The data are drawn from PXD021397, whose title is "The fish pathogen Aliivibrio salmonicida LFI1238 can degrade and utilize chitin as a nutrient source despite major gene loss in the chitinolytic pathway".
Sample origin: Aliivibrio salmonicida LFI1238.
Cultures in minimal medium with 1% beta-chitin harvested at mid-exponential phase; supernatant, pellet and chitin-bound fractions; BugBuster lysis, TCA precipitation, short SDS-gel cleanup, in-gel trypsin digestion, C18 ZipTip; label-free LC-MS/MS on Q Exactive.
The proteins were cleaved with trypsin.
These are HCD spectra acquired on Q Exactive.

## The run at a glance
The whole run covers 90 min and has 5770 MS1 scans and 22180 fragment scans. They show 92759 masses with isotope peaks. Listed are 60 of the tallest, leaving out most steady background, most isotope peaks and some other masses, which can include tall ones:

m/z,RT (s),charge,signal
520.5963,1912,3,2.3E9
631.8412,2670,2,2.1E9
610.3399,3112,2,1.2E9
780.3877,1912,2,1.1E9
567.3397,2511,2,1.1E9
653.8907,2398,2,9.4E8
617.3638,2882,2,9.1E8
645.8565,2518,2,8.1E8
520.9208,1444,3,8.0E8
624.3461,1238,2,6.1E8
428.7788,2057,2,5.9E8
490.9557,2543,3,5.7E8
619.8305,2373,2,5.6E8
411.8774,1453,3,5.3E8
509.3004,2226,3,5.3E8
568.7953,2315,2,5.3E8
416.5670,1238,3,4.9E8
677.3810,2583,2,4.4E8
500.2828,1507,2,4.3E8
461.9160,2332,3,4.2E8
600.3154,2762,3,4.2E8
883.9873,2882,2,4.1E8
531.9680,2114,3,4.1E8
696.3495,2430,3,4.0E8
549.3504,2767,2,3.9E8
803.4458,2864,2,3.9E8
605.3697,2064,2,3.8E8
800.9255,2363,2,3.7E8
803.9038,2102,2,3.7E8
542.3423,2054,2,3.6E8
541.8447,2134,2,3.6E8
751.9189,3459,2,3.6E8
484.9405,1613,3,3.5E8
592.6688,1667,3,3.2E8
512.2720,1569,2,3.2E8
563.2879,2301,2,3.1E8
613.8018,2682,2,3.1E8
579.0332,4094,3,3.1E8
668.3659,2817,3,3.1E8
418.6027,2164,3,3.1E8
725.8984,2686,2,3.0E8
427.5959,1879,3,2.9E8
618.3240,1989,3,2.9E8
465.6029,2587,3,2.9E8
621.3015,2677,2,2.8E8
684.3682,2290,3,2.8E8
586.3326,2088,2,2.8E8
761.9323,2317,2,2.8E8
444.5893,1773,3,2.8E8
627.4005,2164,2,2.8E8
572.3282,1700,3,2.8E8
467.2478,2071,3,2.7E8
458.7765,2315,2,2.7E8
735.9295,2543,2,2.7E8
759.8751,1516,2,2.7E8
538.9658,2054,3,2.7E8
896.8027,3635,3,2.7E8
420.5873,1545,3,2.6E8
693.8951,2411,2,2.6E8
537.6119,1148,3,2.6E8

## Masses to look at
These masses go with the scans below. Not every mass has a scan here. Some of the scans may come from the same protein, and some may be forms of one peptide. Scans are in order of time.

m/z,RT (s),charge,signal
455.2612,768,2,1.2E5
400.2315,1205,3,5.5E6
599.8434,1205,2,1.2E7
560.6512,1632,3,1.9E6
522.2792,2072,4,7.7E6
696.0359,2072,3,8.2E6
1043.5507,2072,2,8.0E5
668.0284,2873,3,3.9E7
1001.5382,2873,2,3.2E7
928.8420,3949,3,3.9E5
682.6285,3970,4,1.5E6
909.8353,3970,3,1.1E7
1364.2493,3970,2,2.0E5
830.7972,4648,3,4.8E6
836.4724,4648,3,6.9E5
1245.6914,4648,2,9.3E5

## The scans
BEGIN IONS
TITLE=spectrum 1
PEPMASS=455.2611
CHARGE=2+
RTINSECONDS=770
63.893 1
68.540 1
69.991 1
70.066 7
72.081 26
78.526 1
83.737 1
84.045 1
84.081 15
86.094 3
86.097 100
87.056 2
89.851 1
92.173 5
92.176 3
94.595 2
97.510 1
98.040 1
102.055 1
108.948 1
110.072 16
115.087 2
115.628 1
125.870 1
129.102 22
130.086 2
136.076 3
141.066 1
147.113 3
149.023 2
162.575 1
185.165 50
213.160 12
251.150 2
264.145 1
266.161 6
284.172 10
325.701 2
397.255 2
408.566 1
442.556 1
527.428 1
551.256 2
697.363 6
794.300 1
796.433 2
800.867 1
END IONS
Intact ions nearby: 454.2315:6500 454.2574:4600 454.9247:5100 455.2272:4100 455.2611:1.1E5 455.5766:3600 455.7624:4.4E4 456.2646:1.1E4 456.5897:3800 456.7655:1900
Peptide matches:
1. IVNADLHK (99%)
Source protein: Large ribosomal subunit protein uL2 (rplB, B6EPS8)
Annotated peaks: 72.081 (V immonium), 84.081 (K-NH3 immonium), 86.097 (L/I immonium), 87.056 (N immonium), 110.072 (H immonium), 129.102 (y1-H2O), 130.086 (y1-NH3), 147.113 (y1), 185.165 (a2), 213.160 (b2), 251.150 (internal-LH), 266.161 (y2-H2O), 284.172 (y2), 397.255 (y3), 697.363 (y6), 796.433 (y7)

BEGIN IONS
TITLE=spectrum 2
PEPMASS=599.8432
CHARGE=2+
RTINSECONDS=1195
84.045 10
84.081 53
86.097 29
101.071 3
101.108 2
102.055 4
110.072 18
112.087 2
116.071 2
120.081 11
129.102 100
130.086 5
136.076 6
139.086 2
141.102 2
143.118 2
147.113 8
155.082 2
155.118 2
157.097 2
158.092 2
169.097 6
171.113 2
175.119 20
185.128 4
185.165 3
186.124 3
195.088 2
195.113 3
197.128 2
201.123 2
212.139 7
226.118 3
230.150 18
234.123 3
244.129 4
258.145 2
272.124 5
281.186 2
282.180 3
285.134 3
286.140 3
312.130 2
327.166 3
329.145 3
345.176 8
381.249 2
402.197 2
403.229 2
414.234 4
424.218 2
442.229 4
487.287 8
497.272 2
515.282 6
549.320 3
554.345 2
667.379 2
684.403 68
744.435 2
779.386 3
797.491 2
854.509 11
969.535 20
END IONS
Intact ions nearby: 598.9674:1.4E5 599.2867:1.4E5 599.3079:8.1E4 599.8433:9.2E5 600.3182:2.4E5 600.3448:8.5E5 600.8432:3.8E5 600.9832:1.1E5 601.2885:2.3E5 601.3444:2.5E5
Peptide matches:
1. TKDGIPAIVER (99%)
Source protein: Large ribosomal subunit protein uL2 (rplB, B6EPS8)
Annotated peaks: 84.045 (E-H2O immonium), 84.081 (K-NH3 immonium), 86.097 (L/I immonium), 101.108 (K immonium), 102.055 (E immonium), 112.087 (R-NH3 immonium), 158.092 (y1-NH3), 175.119 (y1), 212.139 (b2-H2O), 230.150 (b2), 258.145 (b5 2+), 282.180 (internal-IPA), 286.140 (internal-DGI), 327.166 (b3-H2O), 345.176 (b3), 381.249 (internal-PAIV), 402.197 (b4), 403.229 (y3), 414.234 (internal-KDGI), 487.287 (a5), 497.272 (b5-H2O), 515.282 (b5), 549.320 (y10 2+), 667.379 (y6-NH3), 684.403 (y6), 797.491 (y7), 854.509 (y8), 969.535 (y9)

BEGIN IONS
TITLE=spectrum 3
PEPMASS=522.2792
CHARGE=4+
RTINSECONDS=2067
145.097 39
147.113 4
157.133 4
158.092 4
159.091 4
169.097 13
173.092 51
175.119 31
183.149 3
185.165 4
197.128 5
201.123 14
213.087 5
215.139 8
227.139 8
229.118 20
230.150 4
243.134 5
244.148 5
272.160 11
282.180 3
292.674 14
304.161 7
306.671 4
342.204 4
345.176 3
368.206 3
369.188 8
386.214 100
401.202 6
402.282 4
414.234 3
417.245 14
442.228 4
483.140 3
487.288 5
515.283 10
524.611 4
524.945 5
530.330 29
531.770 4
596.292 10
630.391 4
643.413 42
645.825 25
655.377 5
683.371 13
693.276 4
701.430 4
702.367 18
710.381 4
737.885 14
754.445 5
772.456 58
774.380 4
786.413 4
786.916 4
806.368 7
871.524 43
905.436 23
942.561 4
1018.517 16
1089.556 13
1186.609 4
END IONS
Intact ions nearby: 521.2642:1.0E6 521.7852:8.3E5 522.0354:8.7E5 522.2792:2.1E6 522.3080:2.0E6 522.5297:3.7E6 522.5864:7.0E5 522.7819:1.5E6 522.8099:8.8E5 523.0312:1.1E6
Compared with scan 2, the neutral mass is about 887.42 Da heavier. Recurring here: scan 2's b2, b3, b5 and y1.
Peptide matches:
1. TKDGIPAIVERLEYDPNR (99%)
Source protein: Large ribosomal subunit protein uL2 (rplB, B6EPS8)
Annotated peaks: 158.092 (y1-NH3), 173.092 (b3 2+), 175.119 (y1), 230.150 (b2), 282.180 (internal-IPA), 306.671 (b6 2+), 342.204 (internal-IVE), 345.176 (b3), 368.206 (y3-H2O), 369.188 (y3-NH3), 386.214 (y3), 414.234 (internal-KDGI), 487.288 (a5), 515.283 (b5), 524.611 (y13 3+), 524.945 (y13 3+ iso1), 531.770 (y8 2+), 596.292 (y9 2+), 645.825 (y10 2+), 655.377 (a7), 683.371 (b7), 702.367 (y11 2+), 737.885 (y12 2+), 786.413 (y13 2+), 786.916 (y13 2+ iso1)

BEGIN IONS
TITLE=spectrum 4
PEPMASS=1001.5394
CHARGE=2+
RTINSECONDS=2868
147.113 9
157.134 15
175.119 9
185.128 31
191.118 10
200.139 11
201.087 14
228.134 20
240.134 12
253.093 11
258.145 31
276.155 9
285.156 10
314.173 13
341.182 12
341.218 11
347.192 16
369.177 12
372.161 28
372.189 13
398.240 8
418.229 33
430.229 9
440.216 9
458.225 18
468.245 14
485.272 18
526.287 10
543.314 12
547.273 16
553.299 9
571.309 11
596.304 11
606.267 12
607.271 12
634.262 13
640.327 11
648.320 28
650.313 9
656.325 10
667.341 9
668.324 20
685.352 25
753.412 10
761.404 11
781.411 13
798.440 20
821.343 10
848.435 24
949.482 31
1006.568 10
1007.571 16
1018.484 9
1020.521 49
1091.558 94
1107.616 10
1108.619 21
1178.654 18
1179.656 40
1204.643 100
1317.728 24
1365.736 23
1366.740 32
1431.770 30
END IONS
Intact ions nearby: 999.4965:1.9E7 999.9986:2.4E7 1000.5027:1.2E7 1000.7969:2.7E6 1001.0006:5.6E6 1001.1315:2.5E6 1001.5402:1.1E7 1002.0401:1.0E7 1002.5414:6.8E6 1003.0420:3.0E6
Peptide matches:
1. LAESGLNIIAATSLTEAAEK (99%)
Source protein: Succinate--CoA ligase [ADP-forming] subunit beta (sucC, B6EHV6)
Annotated peaks: 147.113 (y1), 157.134 (a2), 185.128 (b2), 200.139 (internal-LN-CO), 201.087 (internal-AE), 228.134 (internal-LN), 258.145 (y2-H2O), 276.155 (y2), 285.156 (internal-GLN), 314.173 (b3), 341.218 (internal-LNI), 347.192 (y3), 372.189 (internal-SGLN), 398.240 (internal-GLNI), 418.229 (y4), 430.229 (a5), 440.216 (b5-H2O), 458.225 (b5), 543.314 (a6), 547.273 (y5), 553.299 (b6-H2O), 571.309 (b6), 648.320 (y6), 667.341 (b7-H2O), 668.324 (b7-NH3), 685.352 (b7), 761.404 (y7), 781.411 (b8-NH3), 798.440 (b8), 848.435 (y8), 949.482 (y9), 1020.521 (y10), 1091.558 (y11), 1204.643 (y12), 1317.728 (y13), 1431.770 (y14)

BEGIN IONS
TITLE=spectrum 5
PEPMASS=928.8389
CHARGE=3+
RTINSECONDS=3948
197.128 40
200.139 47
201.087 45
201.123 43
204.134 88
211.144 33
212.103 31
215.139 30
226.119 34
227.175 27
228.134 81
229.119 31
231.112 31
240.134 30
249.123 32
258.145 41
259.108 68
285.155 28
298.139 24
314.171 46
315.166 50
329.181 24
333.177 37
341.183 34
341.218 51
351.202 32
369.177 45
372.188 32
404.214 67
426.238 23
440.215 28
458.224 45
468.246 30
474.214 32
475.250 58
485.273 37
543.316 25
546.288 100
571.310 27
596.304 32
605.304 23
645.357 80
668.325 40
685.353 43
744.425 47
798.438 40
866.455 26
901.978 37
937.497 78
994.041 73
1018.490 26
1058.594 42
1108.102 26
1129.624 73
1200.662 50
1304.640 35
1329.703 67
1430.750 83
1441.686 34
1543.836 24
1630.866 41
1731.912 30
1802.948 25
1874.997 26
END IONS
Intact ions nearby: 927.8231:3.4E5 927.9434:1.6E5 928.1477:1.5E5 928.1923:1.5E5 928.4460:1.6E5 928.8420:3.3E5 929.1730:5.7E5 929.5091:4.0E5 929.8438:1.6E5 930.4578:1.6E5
Compared with scan 4, the neutral mass is about 782.43 Da heavier. Recurring here: scan 4's b3, b5, b6, b7 and b8. Shifted by that mass: that scan's y2 to 1058.594 (y10 here), y3 to 1129.624 (y11 here), y4 to 1200.662 (y12 here), y5 to 1329.703 (y13 here), y6 to 1430.750 (y14 here).
Peptide matches:
1. LAESGLNIIAATSLTEAAEK(cam)VVAAAEGK (65%)
2. LAESGLNIIAATSLTEAAE(cam)KVVAAAEGK (10%)
These differ only in where the modification sits.
Source protein: Succinate--CoA ligase [ADP-forming] subunit beta (sucC, B6EHV6), if the peptide is right
Annotated peaks under the best match: 197.128 (internal-LT-H2O), 200.139 (internal-LN-CO), 201.087 (internal-AE), 201.123 (internal-SL), 204.134 (y2), 215.139 (internal-LT), 227.175 (internal-II), 228.134 (internal-LN), 240.134 (internal-SGL-H2O), 258.145 (internal-SGL), 285.155 (internal-GLN), 314.171 (b3), 315.166 (y3-H2O), 333.177 (y3), 341.218 (internal-LNI), 372.188 (internal-SGLN), 404.214 (y4), 440.215 (b5-H2O), 458.224 (b5), 475.250 (y5), 485.273 (internal-AEK(cam)V), 543.316 (a6), 546.288 (y6), 571.310 (b6), 645.357 (y7), 668.325 (b7-NH3), 685.353 (b7), 744.425 (y8), 798.438 (b8), 866.455 (y17 2+), 901.978 (y18 2+), 937.497 (y19 2+), 994.041 (y20 2+), 1058.594 (y10), 1129.624 (y11), 1200.662 (y12), 1329.703 (y13), 1430.750 (y14), 1543.836 (y15), 1630.866 (y16), 1731.912 (y17), 1802.948 (y18)

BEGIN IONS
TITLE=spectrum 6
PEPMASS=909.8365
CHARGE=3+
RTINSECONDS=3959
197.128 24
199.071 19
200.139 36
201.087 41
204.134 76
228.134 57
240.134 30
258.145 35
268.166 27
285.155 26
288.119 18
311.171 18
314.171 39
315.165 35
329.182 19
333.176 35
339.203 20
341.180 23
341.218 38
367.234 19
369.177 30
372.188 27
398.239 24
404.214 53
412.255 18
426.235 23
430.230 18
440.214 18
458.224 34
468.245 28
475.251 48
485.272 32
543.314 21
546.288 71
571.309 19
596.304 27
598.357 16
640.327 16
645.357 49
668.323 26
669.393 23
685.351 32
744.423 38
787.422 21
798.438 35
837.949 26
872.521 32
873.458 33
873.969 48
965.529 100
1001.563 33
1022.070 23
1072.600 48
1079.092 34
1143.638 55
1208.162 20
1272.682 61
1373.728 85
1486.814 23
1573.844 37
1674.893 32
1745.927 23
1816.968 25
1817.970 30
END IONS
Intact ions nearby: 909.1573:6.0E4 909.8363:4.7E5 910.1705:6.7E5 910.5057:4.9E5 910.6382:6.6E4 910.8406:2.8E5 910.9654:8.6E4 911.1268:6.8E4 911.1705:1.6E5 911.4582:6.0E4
Compared with scan 4, the neutral mass is about 725.42 Da heavier. Shared peaks include scan 4's b3, b5, b6, b7 and b8. Shifted by that mass: scan 4's y1 to 872.521 (y9 here), y2 to 1001.563 (y10 here), y3 to 1072.600 (y11 here), y4 to 1143.638 (y12 here), y5 to 1272.682 (y13 here).
Peptide matches:
1. LAESGLNIIAATSLTEAAEKVVAAAEGK (90%)
Source protein: Succinate--CoA ligase [ADP-forming] subunit beta (sucC, B6EHV6)
Annotated peaks: 200.139 (internal-LN-CO), 201.087 (internal-AE), 204.134 (y2), 228.134 (internal-LN), 240.134 (internal-EK-H2O), 258.145 (internal-EK), 285.155 (internal-GLN), 288.119 (internal-AES), 311.171 (internal-AEK-H2O), 314.171 (b3), 315.165 (y3-H2O), 329.182 (internal-AEK), 333.176 (y3), 341.218 (internal-LNI), 372.188 (internal-SGLN), 398.239 (internal-GLNI), 404.214 (y4), 412.255 (internal-NIIA), 430.230 (a5), 440.214 (b5-H2O), 458.224 (b5), 475.251 (y5), 543.314 (a6), 546.288 (y6), 571.309 (b6), 645.357 (y7), 668.323 (b7-NH3), 685.351 (b7), 744.423 (y8), 787.422 (y16 2+), 798.438 (b8), 837.949 (y17 2+), 872.521 (y9), 965.529 (y20 2+), 1001.563 (y10), 1022.070 (y21 2+), 1072.600 (y11), 1079.092 (y22 2+), 1143.638 (y12), 1272.682 (y13), 1373.728 (y14), 1486.814 (y15), 1573.844 (y16), 1674.893 (y17), 1745.927 (y18), 1816.968 (y19), 1817.970 (y19 iso1)

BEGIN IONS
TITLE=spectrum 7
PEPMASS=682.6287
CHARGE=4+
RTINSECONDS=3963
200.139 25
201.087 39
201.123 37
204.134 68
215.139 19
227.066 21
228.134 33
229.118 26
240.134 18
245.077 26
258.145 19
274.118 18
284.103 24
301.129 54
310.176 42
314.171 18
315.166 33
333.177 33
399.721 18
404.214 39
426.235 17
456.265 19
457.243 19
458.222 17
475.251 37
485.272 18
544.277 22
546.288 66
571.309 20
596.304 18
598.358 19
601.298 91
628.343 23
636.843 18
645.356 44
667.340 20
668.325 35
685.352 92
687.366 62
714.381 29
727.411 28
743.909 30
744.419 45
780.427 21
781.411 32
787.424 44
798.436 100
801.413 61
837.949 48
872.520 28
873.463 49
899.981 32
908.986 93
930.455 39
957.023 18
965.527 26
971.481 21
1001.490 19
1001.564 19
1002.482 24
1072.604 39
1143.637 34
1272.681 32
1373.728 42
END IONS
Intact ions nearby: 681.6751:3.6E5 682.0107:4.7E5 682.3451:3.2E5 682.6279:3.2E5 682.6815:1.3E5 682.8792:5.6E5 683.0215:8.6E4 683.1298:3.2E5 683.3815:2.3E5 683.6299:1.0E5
The same neutral mass as scan 6, in a different charge state and at about the same time. The peaks in common include scan 6's y10, y11, y12, y13, y14, y16 2+, y17 2+ and y20 2+.
Peptide matches:
1. LAESGLNIIAATSLTEAAEKVVAAAEGK (99%)
Source protein: Succinate--CoA ligase [ADP-forming] subunit beta (sucC, B6EHV6)
Annotated peaks: 200.139 (internal-LN-CO), 201.087 (internal-AE), 201.123 (internal-SL), 204.134 (y2), 215.139 (internal-LT), 228.134 (internal-LN), 240.134 (internal-EK-H2O), 258.145 (internal-EK), 314.171 (b3), 315.166 (y3-H2O), 333.177 (y3), 404.214 (y4), 457.243 (y5-H2O), 458.222 (b5), 475.251 (y5), 546.288 (y6), 571.309 (b6), 636.843 (y13 2+), 645.356 (y7), 667.340 (b7-H2O), 668.325 (b7-NH3), 685.352 (b7), 687.366 (y14 2+), 743.909 (y15 2+), 744.419 (y8), 780.427 (b8-H2O), 781.411 (b8-NH3), 787.424 (y16 2+), 798.436 (b8), 837.949 (y17 2+), 872.520 (y9), 873.463 (y18 2+), 899.981 (y19-H2O 2+), 908.986 (y19 2+), 957.023 (y20-NH3 2+), 965.527 (y20 2+), 1001.564 (y10), 1072.604 (y11), 1143.637 (y12), 1272.681 (y13), 1373.728 (y14)
Probable co-eluting peptide: WNITLVEDAAESLGSFYK, charge 3, m/z 681.68; its peaks: 301.129 (b2), 310.176 (y2), 544.277 (y4), 601.298 (y5), 628.343 (b5), 714.381 (y6), 727.411 (b6), 801.413 (y7), 930.455 (y8), 971.481 (b8), 1001.490 (y9)

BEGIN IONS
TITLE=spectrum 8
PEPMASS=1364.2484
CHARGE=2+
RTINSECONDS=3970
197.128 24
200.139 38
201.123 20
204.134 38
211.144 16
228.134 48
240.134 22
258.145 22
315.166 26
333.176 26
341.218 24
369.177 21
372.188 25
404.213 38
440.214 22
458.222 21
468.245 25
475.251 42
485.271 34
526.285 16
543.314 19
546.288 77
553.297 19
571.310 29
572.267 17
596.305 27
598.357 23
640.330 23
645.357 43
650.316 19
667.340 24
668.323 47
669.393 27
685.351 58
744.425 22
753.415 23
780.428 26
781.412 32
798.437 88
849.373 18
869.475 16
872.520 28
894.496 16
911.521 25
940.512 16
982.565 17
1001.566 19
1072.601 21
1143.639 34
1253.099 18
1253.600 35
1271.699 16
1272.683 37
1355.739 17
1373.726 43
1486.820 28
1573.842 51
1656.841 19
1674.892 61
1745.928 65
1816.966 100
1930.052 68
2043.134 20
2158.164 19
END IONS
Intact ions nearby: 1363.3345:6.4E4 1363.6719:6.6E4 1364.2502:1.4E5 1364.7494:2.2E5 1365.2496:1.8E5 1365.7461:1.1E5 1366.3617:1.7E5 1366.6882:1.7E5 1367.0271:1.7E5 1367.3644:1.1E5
Same neutral mass as scan 7, at another charge and at about the same time. The peaks in common include scan 7's y7, y8, y9, y10, y11, y12, y13 and y14.
Peptide matches:
1. LAESGLNIIAATSLTEAAEKVVAAAEGK (99%)
Source protein: Succinate--CoA ligase [ADP-forming] subunit beta (sucC, B6EHV6)
Annotated peaks: 200.139 (internal-LN-CO), 201.123 (internal-SL), 204.134 (y2), 228.134 (internal-LN), 240.134 (internal-EK-H2O), 258.145 (internal-EK), 315.166 (y3-H2O), 333.176 (y3), 341.218 (internal-LNI), 372.188 (internal-SGLN), 404.213 (y4), 440.214 (b5-H2O), 458.222 (b5), 475.251 (y5), 543.314 (a6), 546.288 (y6), 553.297 (b6-H2O), 571.310 (b6), 645.357 (y7), 667.340 (b7-H2O), 668.323 (b7-NH3), 685.351 (b7), 744.425 (y8), 780.428 (b8-H2O), 781.412 (b8-NH3), 798.437 (b8), 872.520 (y9), 894.496 (b9-NH3), 911.521 (b9), 982.565 (b10), 1001.566 (y10), 1072.601 (y11), 1143.639 (y12), 1272.683 (y13), 1355.739 (precursor-NH3 2+), 1373.726 (y14), 1486.820 (y15), 1573.842 (y16), 1674.892 (y17), 1745.928 (y18), 1816.966 (y19), 1930.052 (y20), 2043.134 (y21)

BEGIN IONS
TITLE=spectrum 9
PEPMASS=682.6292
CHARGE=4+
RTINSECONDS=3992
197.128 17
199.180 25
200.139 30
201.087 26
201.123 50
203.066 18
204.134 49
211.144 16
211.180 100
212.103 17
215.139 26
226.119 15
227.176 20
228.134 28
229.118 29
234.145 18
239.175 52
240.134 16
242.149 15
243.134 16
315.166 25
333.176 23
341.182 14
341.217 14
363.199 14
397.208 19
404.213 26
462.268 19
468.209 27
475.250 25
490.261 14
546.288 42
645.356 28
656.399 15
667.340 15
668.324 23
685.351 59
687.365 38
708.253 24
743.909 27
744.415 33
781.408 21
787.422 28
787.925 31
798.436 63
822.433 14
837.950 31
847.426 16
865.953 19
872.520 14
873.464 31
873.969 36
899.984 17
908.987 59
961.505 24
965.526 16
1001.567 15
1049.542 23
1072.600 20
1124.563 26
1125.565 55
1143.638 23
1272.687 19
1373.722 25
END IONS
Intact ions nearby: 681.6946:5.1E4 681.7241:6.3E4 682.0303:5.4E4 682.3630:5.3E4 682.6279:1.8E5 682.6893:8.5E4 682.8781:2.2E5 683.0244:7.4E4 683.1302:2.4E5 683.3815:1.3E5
The same neutral mass as scan 6, in a different charge state. The peaks in common include scan 6's y10, y11, y12, y13, y14, y16 2+, y17 2+ and y20 2+.
Peptide matches:
1. LAESGLNIIAATSLTEAAEKVVAAAEGK (90%)
Source protein: Succinate--CoA ligase [ADP-forming] subunit beta (sucC, B6EHV6)
Annotated peaks: 197.128 (internal-LT-H2O), 199.180 (internal-II-CO), 200.139 (internal-LN-CO), 201.087 (internal-AE), 201.123 (internal-SL), 204.134 (y2), 215.139 (internal-LT), 227.176 (internal-II), 228.134 (internal-LN), 242.149 (internal-VAA), 315.166 (y3-H2O), 333.176 (y3), 341.217 (internal-LNI), 404.213 (y4), 475.250 (y5), 546.288 (y6), 645.356 (y7), 667.340 (b7-H2O), 668.324 (b7-NH3), 685.351 (b7), 687.365 (y14 2+), 743.909 (y15 2+), 744.415 (y15 2+ iso1), 781.408 (b8-NH3), 787.422 (y16 2+), 787.925 (y16 2+ iso1), 798.436 (b8), 837.950 (y17 2+), 872.520 (y9), 873.464 (y18 2+), 873.969 (y18 2+ iso1), 899.984 (y19-H2O 2+), 908.987 (y19 2+), 965.526 (y20 2+), 1001.567 (y10), 1072.600 (y11), 1143.638 (y12), 1272.687 (y13), 1373.722 (y14)

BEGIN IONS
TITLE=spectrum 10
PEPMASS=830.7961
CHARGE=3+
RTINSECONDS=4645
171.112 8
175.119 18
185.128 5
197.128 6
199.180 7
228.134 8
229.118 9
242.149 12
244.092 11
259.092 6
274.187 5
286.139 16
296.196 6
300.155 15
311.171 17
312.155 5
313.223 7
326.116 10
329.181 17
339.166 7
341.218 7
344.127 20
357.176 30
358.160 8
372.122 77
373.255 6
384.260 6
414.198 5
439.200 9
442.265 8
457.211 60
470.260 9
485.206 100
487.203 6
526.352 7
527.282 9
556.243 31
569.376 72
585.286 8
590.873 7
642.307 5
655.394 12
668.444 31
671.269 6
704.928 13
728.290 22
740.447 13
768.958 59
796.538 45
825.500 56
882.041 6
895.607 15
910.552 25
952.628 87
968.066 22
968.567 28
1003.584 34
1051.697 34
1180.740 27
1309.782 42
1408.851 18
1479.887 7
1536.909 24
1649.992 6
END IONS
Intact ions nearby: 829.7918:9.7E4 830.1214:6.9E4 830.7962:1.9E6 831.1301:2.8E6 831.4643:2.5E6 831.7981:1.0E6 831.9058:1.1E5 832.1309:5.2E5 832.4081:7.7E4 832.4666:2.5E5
Peptide matches:
1. C(pyrocam)DLIADGIIGAVEEVGVKVPVVVR (70%)
Source protein: Succinate--CoA ligase [ADP-forming] subunit beta (sucC, B6EHV6), if the peptide is right
Annotated peaks: 171.112 (internal-GI), 175.119 (y1), 185.128 (internal-IA), 197.128 (internal-VP), 228.134 (internal-GAV), 229.118 (internal-DL), 242.149 (internal-IGA), 244.092 (internal-ADG), 259.092 (internal-EE), 274.187 (y2), 286.139 (internal-DGI), 296.196 (internal-VPV), 300.155 (internal-IAD), 341.218 (internal-GIIG), 344.127 (a3), 357.176 (internal-IADG), 358.160 (internal-VEE), 372.122 (b3), 373.255 (y3), 384.260 (internal-VGVK), 457.211 (a4), 485.206 (b4), 526.352 (y10 2+), 556.243 (b5), 569.376 (y5), 590.873 (y11 2+), 655.394 (y12 2+), 668.444 (y6), 671.269 (b6), 704.928 (y13 2+), 728.290 (b7), 740.447 (y14 2+), 768.958 (y15 2+), 796.538 (y7), 825.500 (y16 2+), 882.041 (y17 2+), 895.607 (y8), 910.552 (y18 2+), 952.628 (y9), 968.066 (y19 2+), 968.567 (y19 2+ iso1), 1003.584 (y20 2+), 1051.697 (y10), 1180.740 (y11), 1309.782 (y12), 1408.851 (y13), 1479.887 (y14), 1536.909 (y15), 1649.992 (y16)

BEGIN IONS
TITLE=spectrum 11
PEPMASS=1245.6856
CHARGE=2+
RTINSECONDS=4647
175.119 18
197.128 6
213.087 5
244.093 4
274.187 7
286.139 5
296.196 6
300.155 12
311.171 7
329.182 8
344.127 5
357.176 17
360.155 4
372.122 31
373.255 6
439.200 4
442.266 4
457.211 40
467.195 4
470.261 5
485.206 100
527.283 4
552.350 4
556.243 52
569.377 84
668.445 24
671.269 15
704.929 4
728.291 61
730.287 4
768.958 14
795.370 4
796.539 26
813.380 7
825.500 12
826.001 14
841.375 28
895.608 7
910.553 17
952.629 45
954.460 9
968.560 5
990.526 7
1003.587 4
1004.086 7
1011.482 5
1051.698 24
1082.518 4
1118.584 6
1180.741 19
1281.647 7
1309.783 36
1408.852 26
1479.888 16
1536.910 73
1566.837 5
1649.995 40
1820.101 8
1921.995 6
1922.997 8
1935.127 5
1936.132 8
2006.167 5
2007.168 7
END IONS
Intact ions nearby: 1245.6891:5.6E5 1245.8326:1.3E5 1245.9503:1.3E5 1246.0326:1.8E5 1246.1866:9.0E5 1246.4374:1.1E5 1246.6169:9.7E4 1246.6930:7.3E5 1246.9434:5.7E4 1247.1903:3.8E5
Peptide matches:
1. C(pyrocam)DLIADGIIGAVEEVGVKVPVVVR (70%)
Source protein: Succinate--CoA ligase [ADP-forming] subunit beta (sucC, B6EHV6), if the peptide is right
Annotated peaks: 175.119 (y1), 197.128 (internal-VP), 244.093 (internal-ADG), 274.187 (y2), 286.139 (internal-DGI), 296.196 (internal-VPV), 300.155 (internal-IAD), 344.127 (a3), 357.176 (internal-IADG), 372.122 (b3), 373.255 (y3), 457.211 (a4), 467.195 (b4-H2O), 485.206 (b4), 552.350 (y5-NH3), 556.243 (b5), 569.377 (y5), 668.445 (y6), 671.269 (b6), 704.929 (y13 2+), 728.291 (b7), 768.958 (y15 2+), 796.539 (y7), 813.380 (a8), 825.500 (y16 2+), 826.001 (y16 2+ iso1), 841.375 (b8), 895.608 (y8), 910.553 (y18 2+), 952.629 (y9), 954.460 (b9), 1003.587 (y20 2+), 1004.086 (y20 2+ iso1), 1011.482 (b10), 1051.698 (y10), 1082.518 (b11), 1180.741 (y11), 1309.783 (y12), 1408.852 (y13), 1479.888 (y14), 1536.910 (y15), 1649.995 (y16), 1820.101 (y18), 1921.995 (b19), 1922.997 (b19 iso1), 1935.127 (y19), 1936.132 (y19 iso1), 2006.167 (y20), 2007.168 (y20 iso1)

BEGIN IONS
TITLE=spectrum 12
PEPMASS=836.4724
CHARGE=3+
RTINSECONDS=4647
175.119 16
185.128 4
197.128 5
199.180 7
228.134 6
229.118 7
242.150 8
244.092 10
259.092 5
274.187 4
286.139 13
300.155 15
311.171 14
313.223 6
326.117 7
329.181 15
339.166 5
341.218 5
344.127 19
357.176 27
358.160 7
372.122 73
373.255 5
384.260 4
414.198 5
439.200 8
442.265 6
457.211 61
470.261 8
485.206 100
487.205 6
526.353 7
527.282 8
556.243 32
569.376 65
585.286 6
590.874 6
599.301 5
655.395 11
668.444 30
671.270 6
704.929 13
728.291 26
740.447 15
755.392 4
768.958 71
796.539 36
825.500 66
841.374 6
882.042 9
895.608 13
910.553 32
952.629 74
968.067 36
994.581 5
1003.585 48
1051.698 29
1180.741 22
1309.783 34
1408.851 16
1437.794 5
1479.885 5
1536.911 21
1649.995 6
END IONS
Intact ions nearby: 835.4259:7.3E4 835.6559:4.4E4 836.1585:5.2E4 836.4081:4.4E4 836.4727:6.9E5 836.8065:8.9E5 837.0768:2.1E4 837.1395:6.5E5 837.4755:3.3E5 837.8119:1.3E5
Peptide matches:
1. C(cam)DLIADGIIGAVEEVGVKVPVVVR (99%)
Source protein: Succinate--CoA ligase [ADP-forming] subunit beta (sucC, B6EHV6)
Annotated peaks: 175.119 (y1), 185.128 (internal-IA), 197.128 (internal-VP), 228.134 (internal-GAV), 229.118 (internal-DL), 242.150 (internal-IGA), 244.092 (internal-ADG), 259.092 (internal-EE), 274.187 (y2), 286.139 (internal-DGI), 300.155 (internal-IAD), 341.218 (internal-GIIG), 357.176 (internal-IADG), 358.160 (internal-VEE), 373.255 (y3), 384.260 (internal-VGVK), 526.353 (y10 2+), 569.376 (y5), 590.874 (y11 2+), 655.395 (y12 2+), 668.444 (y6), 704.929 (y13 2+), 740.447 (y14 2+), 768.958 (y15 2+), 796.539 (y7), 825.500 (y16 2+), 882.042 (y17 2+), 895.608 (y8), 910.553 (y18 2+), 952.629 (y9), 968.067 (y19 2+), 994.581 (y20-H2O 2+), 1003.585 (y20 2+), 1051.698 (y10), 1180.741 (y11), 1309.783 (y12), 1408.851 (y13), 1479.885 (y14), 1536.911 (y15), 1649.995 (y16)

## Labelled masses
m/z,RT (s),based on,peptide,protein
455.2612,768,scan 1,IVNADLHK,rplB
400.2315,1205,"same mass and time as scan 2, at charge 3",TKDGIPAIVER,rplB
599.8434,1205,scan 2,TKDGIPAIVER,rplB
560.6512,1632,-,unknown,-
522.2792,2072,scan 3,TKDGIPAIVERLEYDPNR,rplB
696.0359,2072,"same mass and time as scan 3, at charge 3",TKDGIPAIVERLEYDPNR,rplB
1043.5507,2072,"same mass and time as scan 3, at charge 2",TKDGIPAIVERLEYDPNR,rplB
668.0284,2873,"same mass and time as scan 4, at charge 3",LAESGLNIIAATSLTEAAEK,sucC
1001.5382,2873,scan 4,LAESGLNIIAATSLTEAAEK,sucC
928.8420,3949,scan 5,LAESGLNIIAATSLTEAAEK(cam)VVAAAEGK (uncertain),"sucC, if the peptide is right"
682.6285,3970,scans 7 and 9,LAESGLNIIAATSLTEAAEKVVAAAEGK,sucC
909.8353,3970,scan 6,LAESGLNIIAATSLTEAAEKVVAAAEGK,sucC
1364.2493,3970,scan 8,LAESGLNIIAATSLTEAAEKVVAAAEGK,sucC
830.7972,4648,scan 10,C(pyrocam)DLIADGIIGAVEEVGVKVPVVVR (uncertain),"sucC, if the peptide is right"
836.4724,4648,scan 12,C(cam)DLIADGIIGAVEEVGVKVPVVVR,sucC
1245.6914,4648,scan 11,C(pyrocam)DLIADGIIGAVEEVGVKVPVVVR (uncertain),"sucC, if the peptide is right"

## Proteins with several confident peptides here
- Scans 1, 2 and 3: 3 peptides of Large ribosomal subunit protein uL2 (rplB, B6EPS8). These scans cover residues 19-26 and 70-87 of its 274 residues.
- Scans 4, 6, 7, 8, 9 and 12: 3 peptides of Succinate--CoA ligase [ADP-forming] subunit beta (sucC, B6EHV6). These scans cover residues 325-348 and 361-388 of its 388 residues. Scans 5, 10 and 11 may belong here too.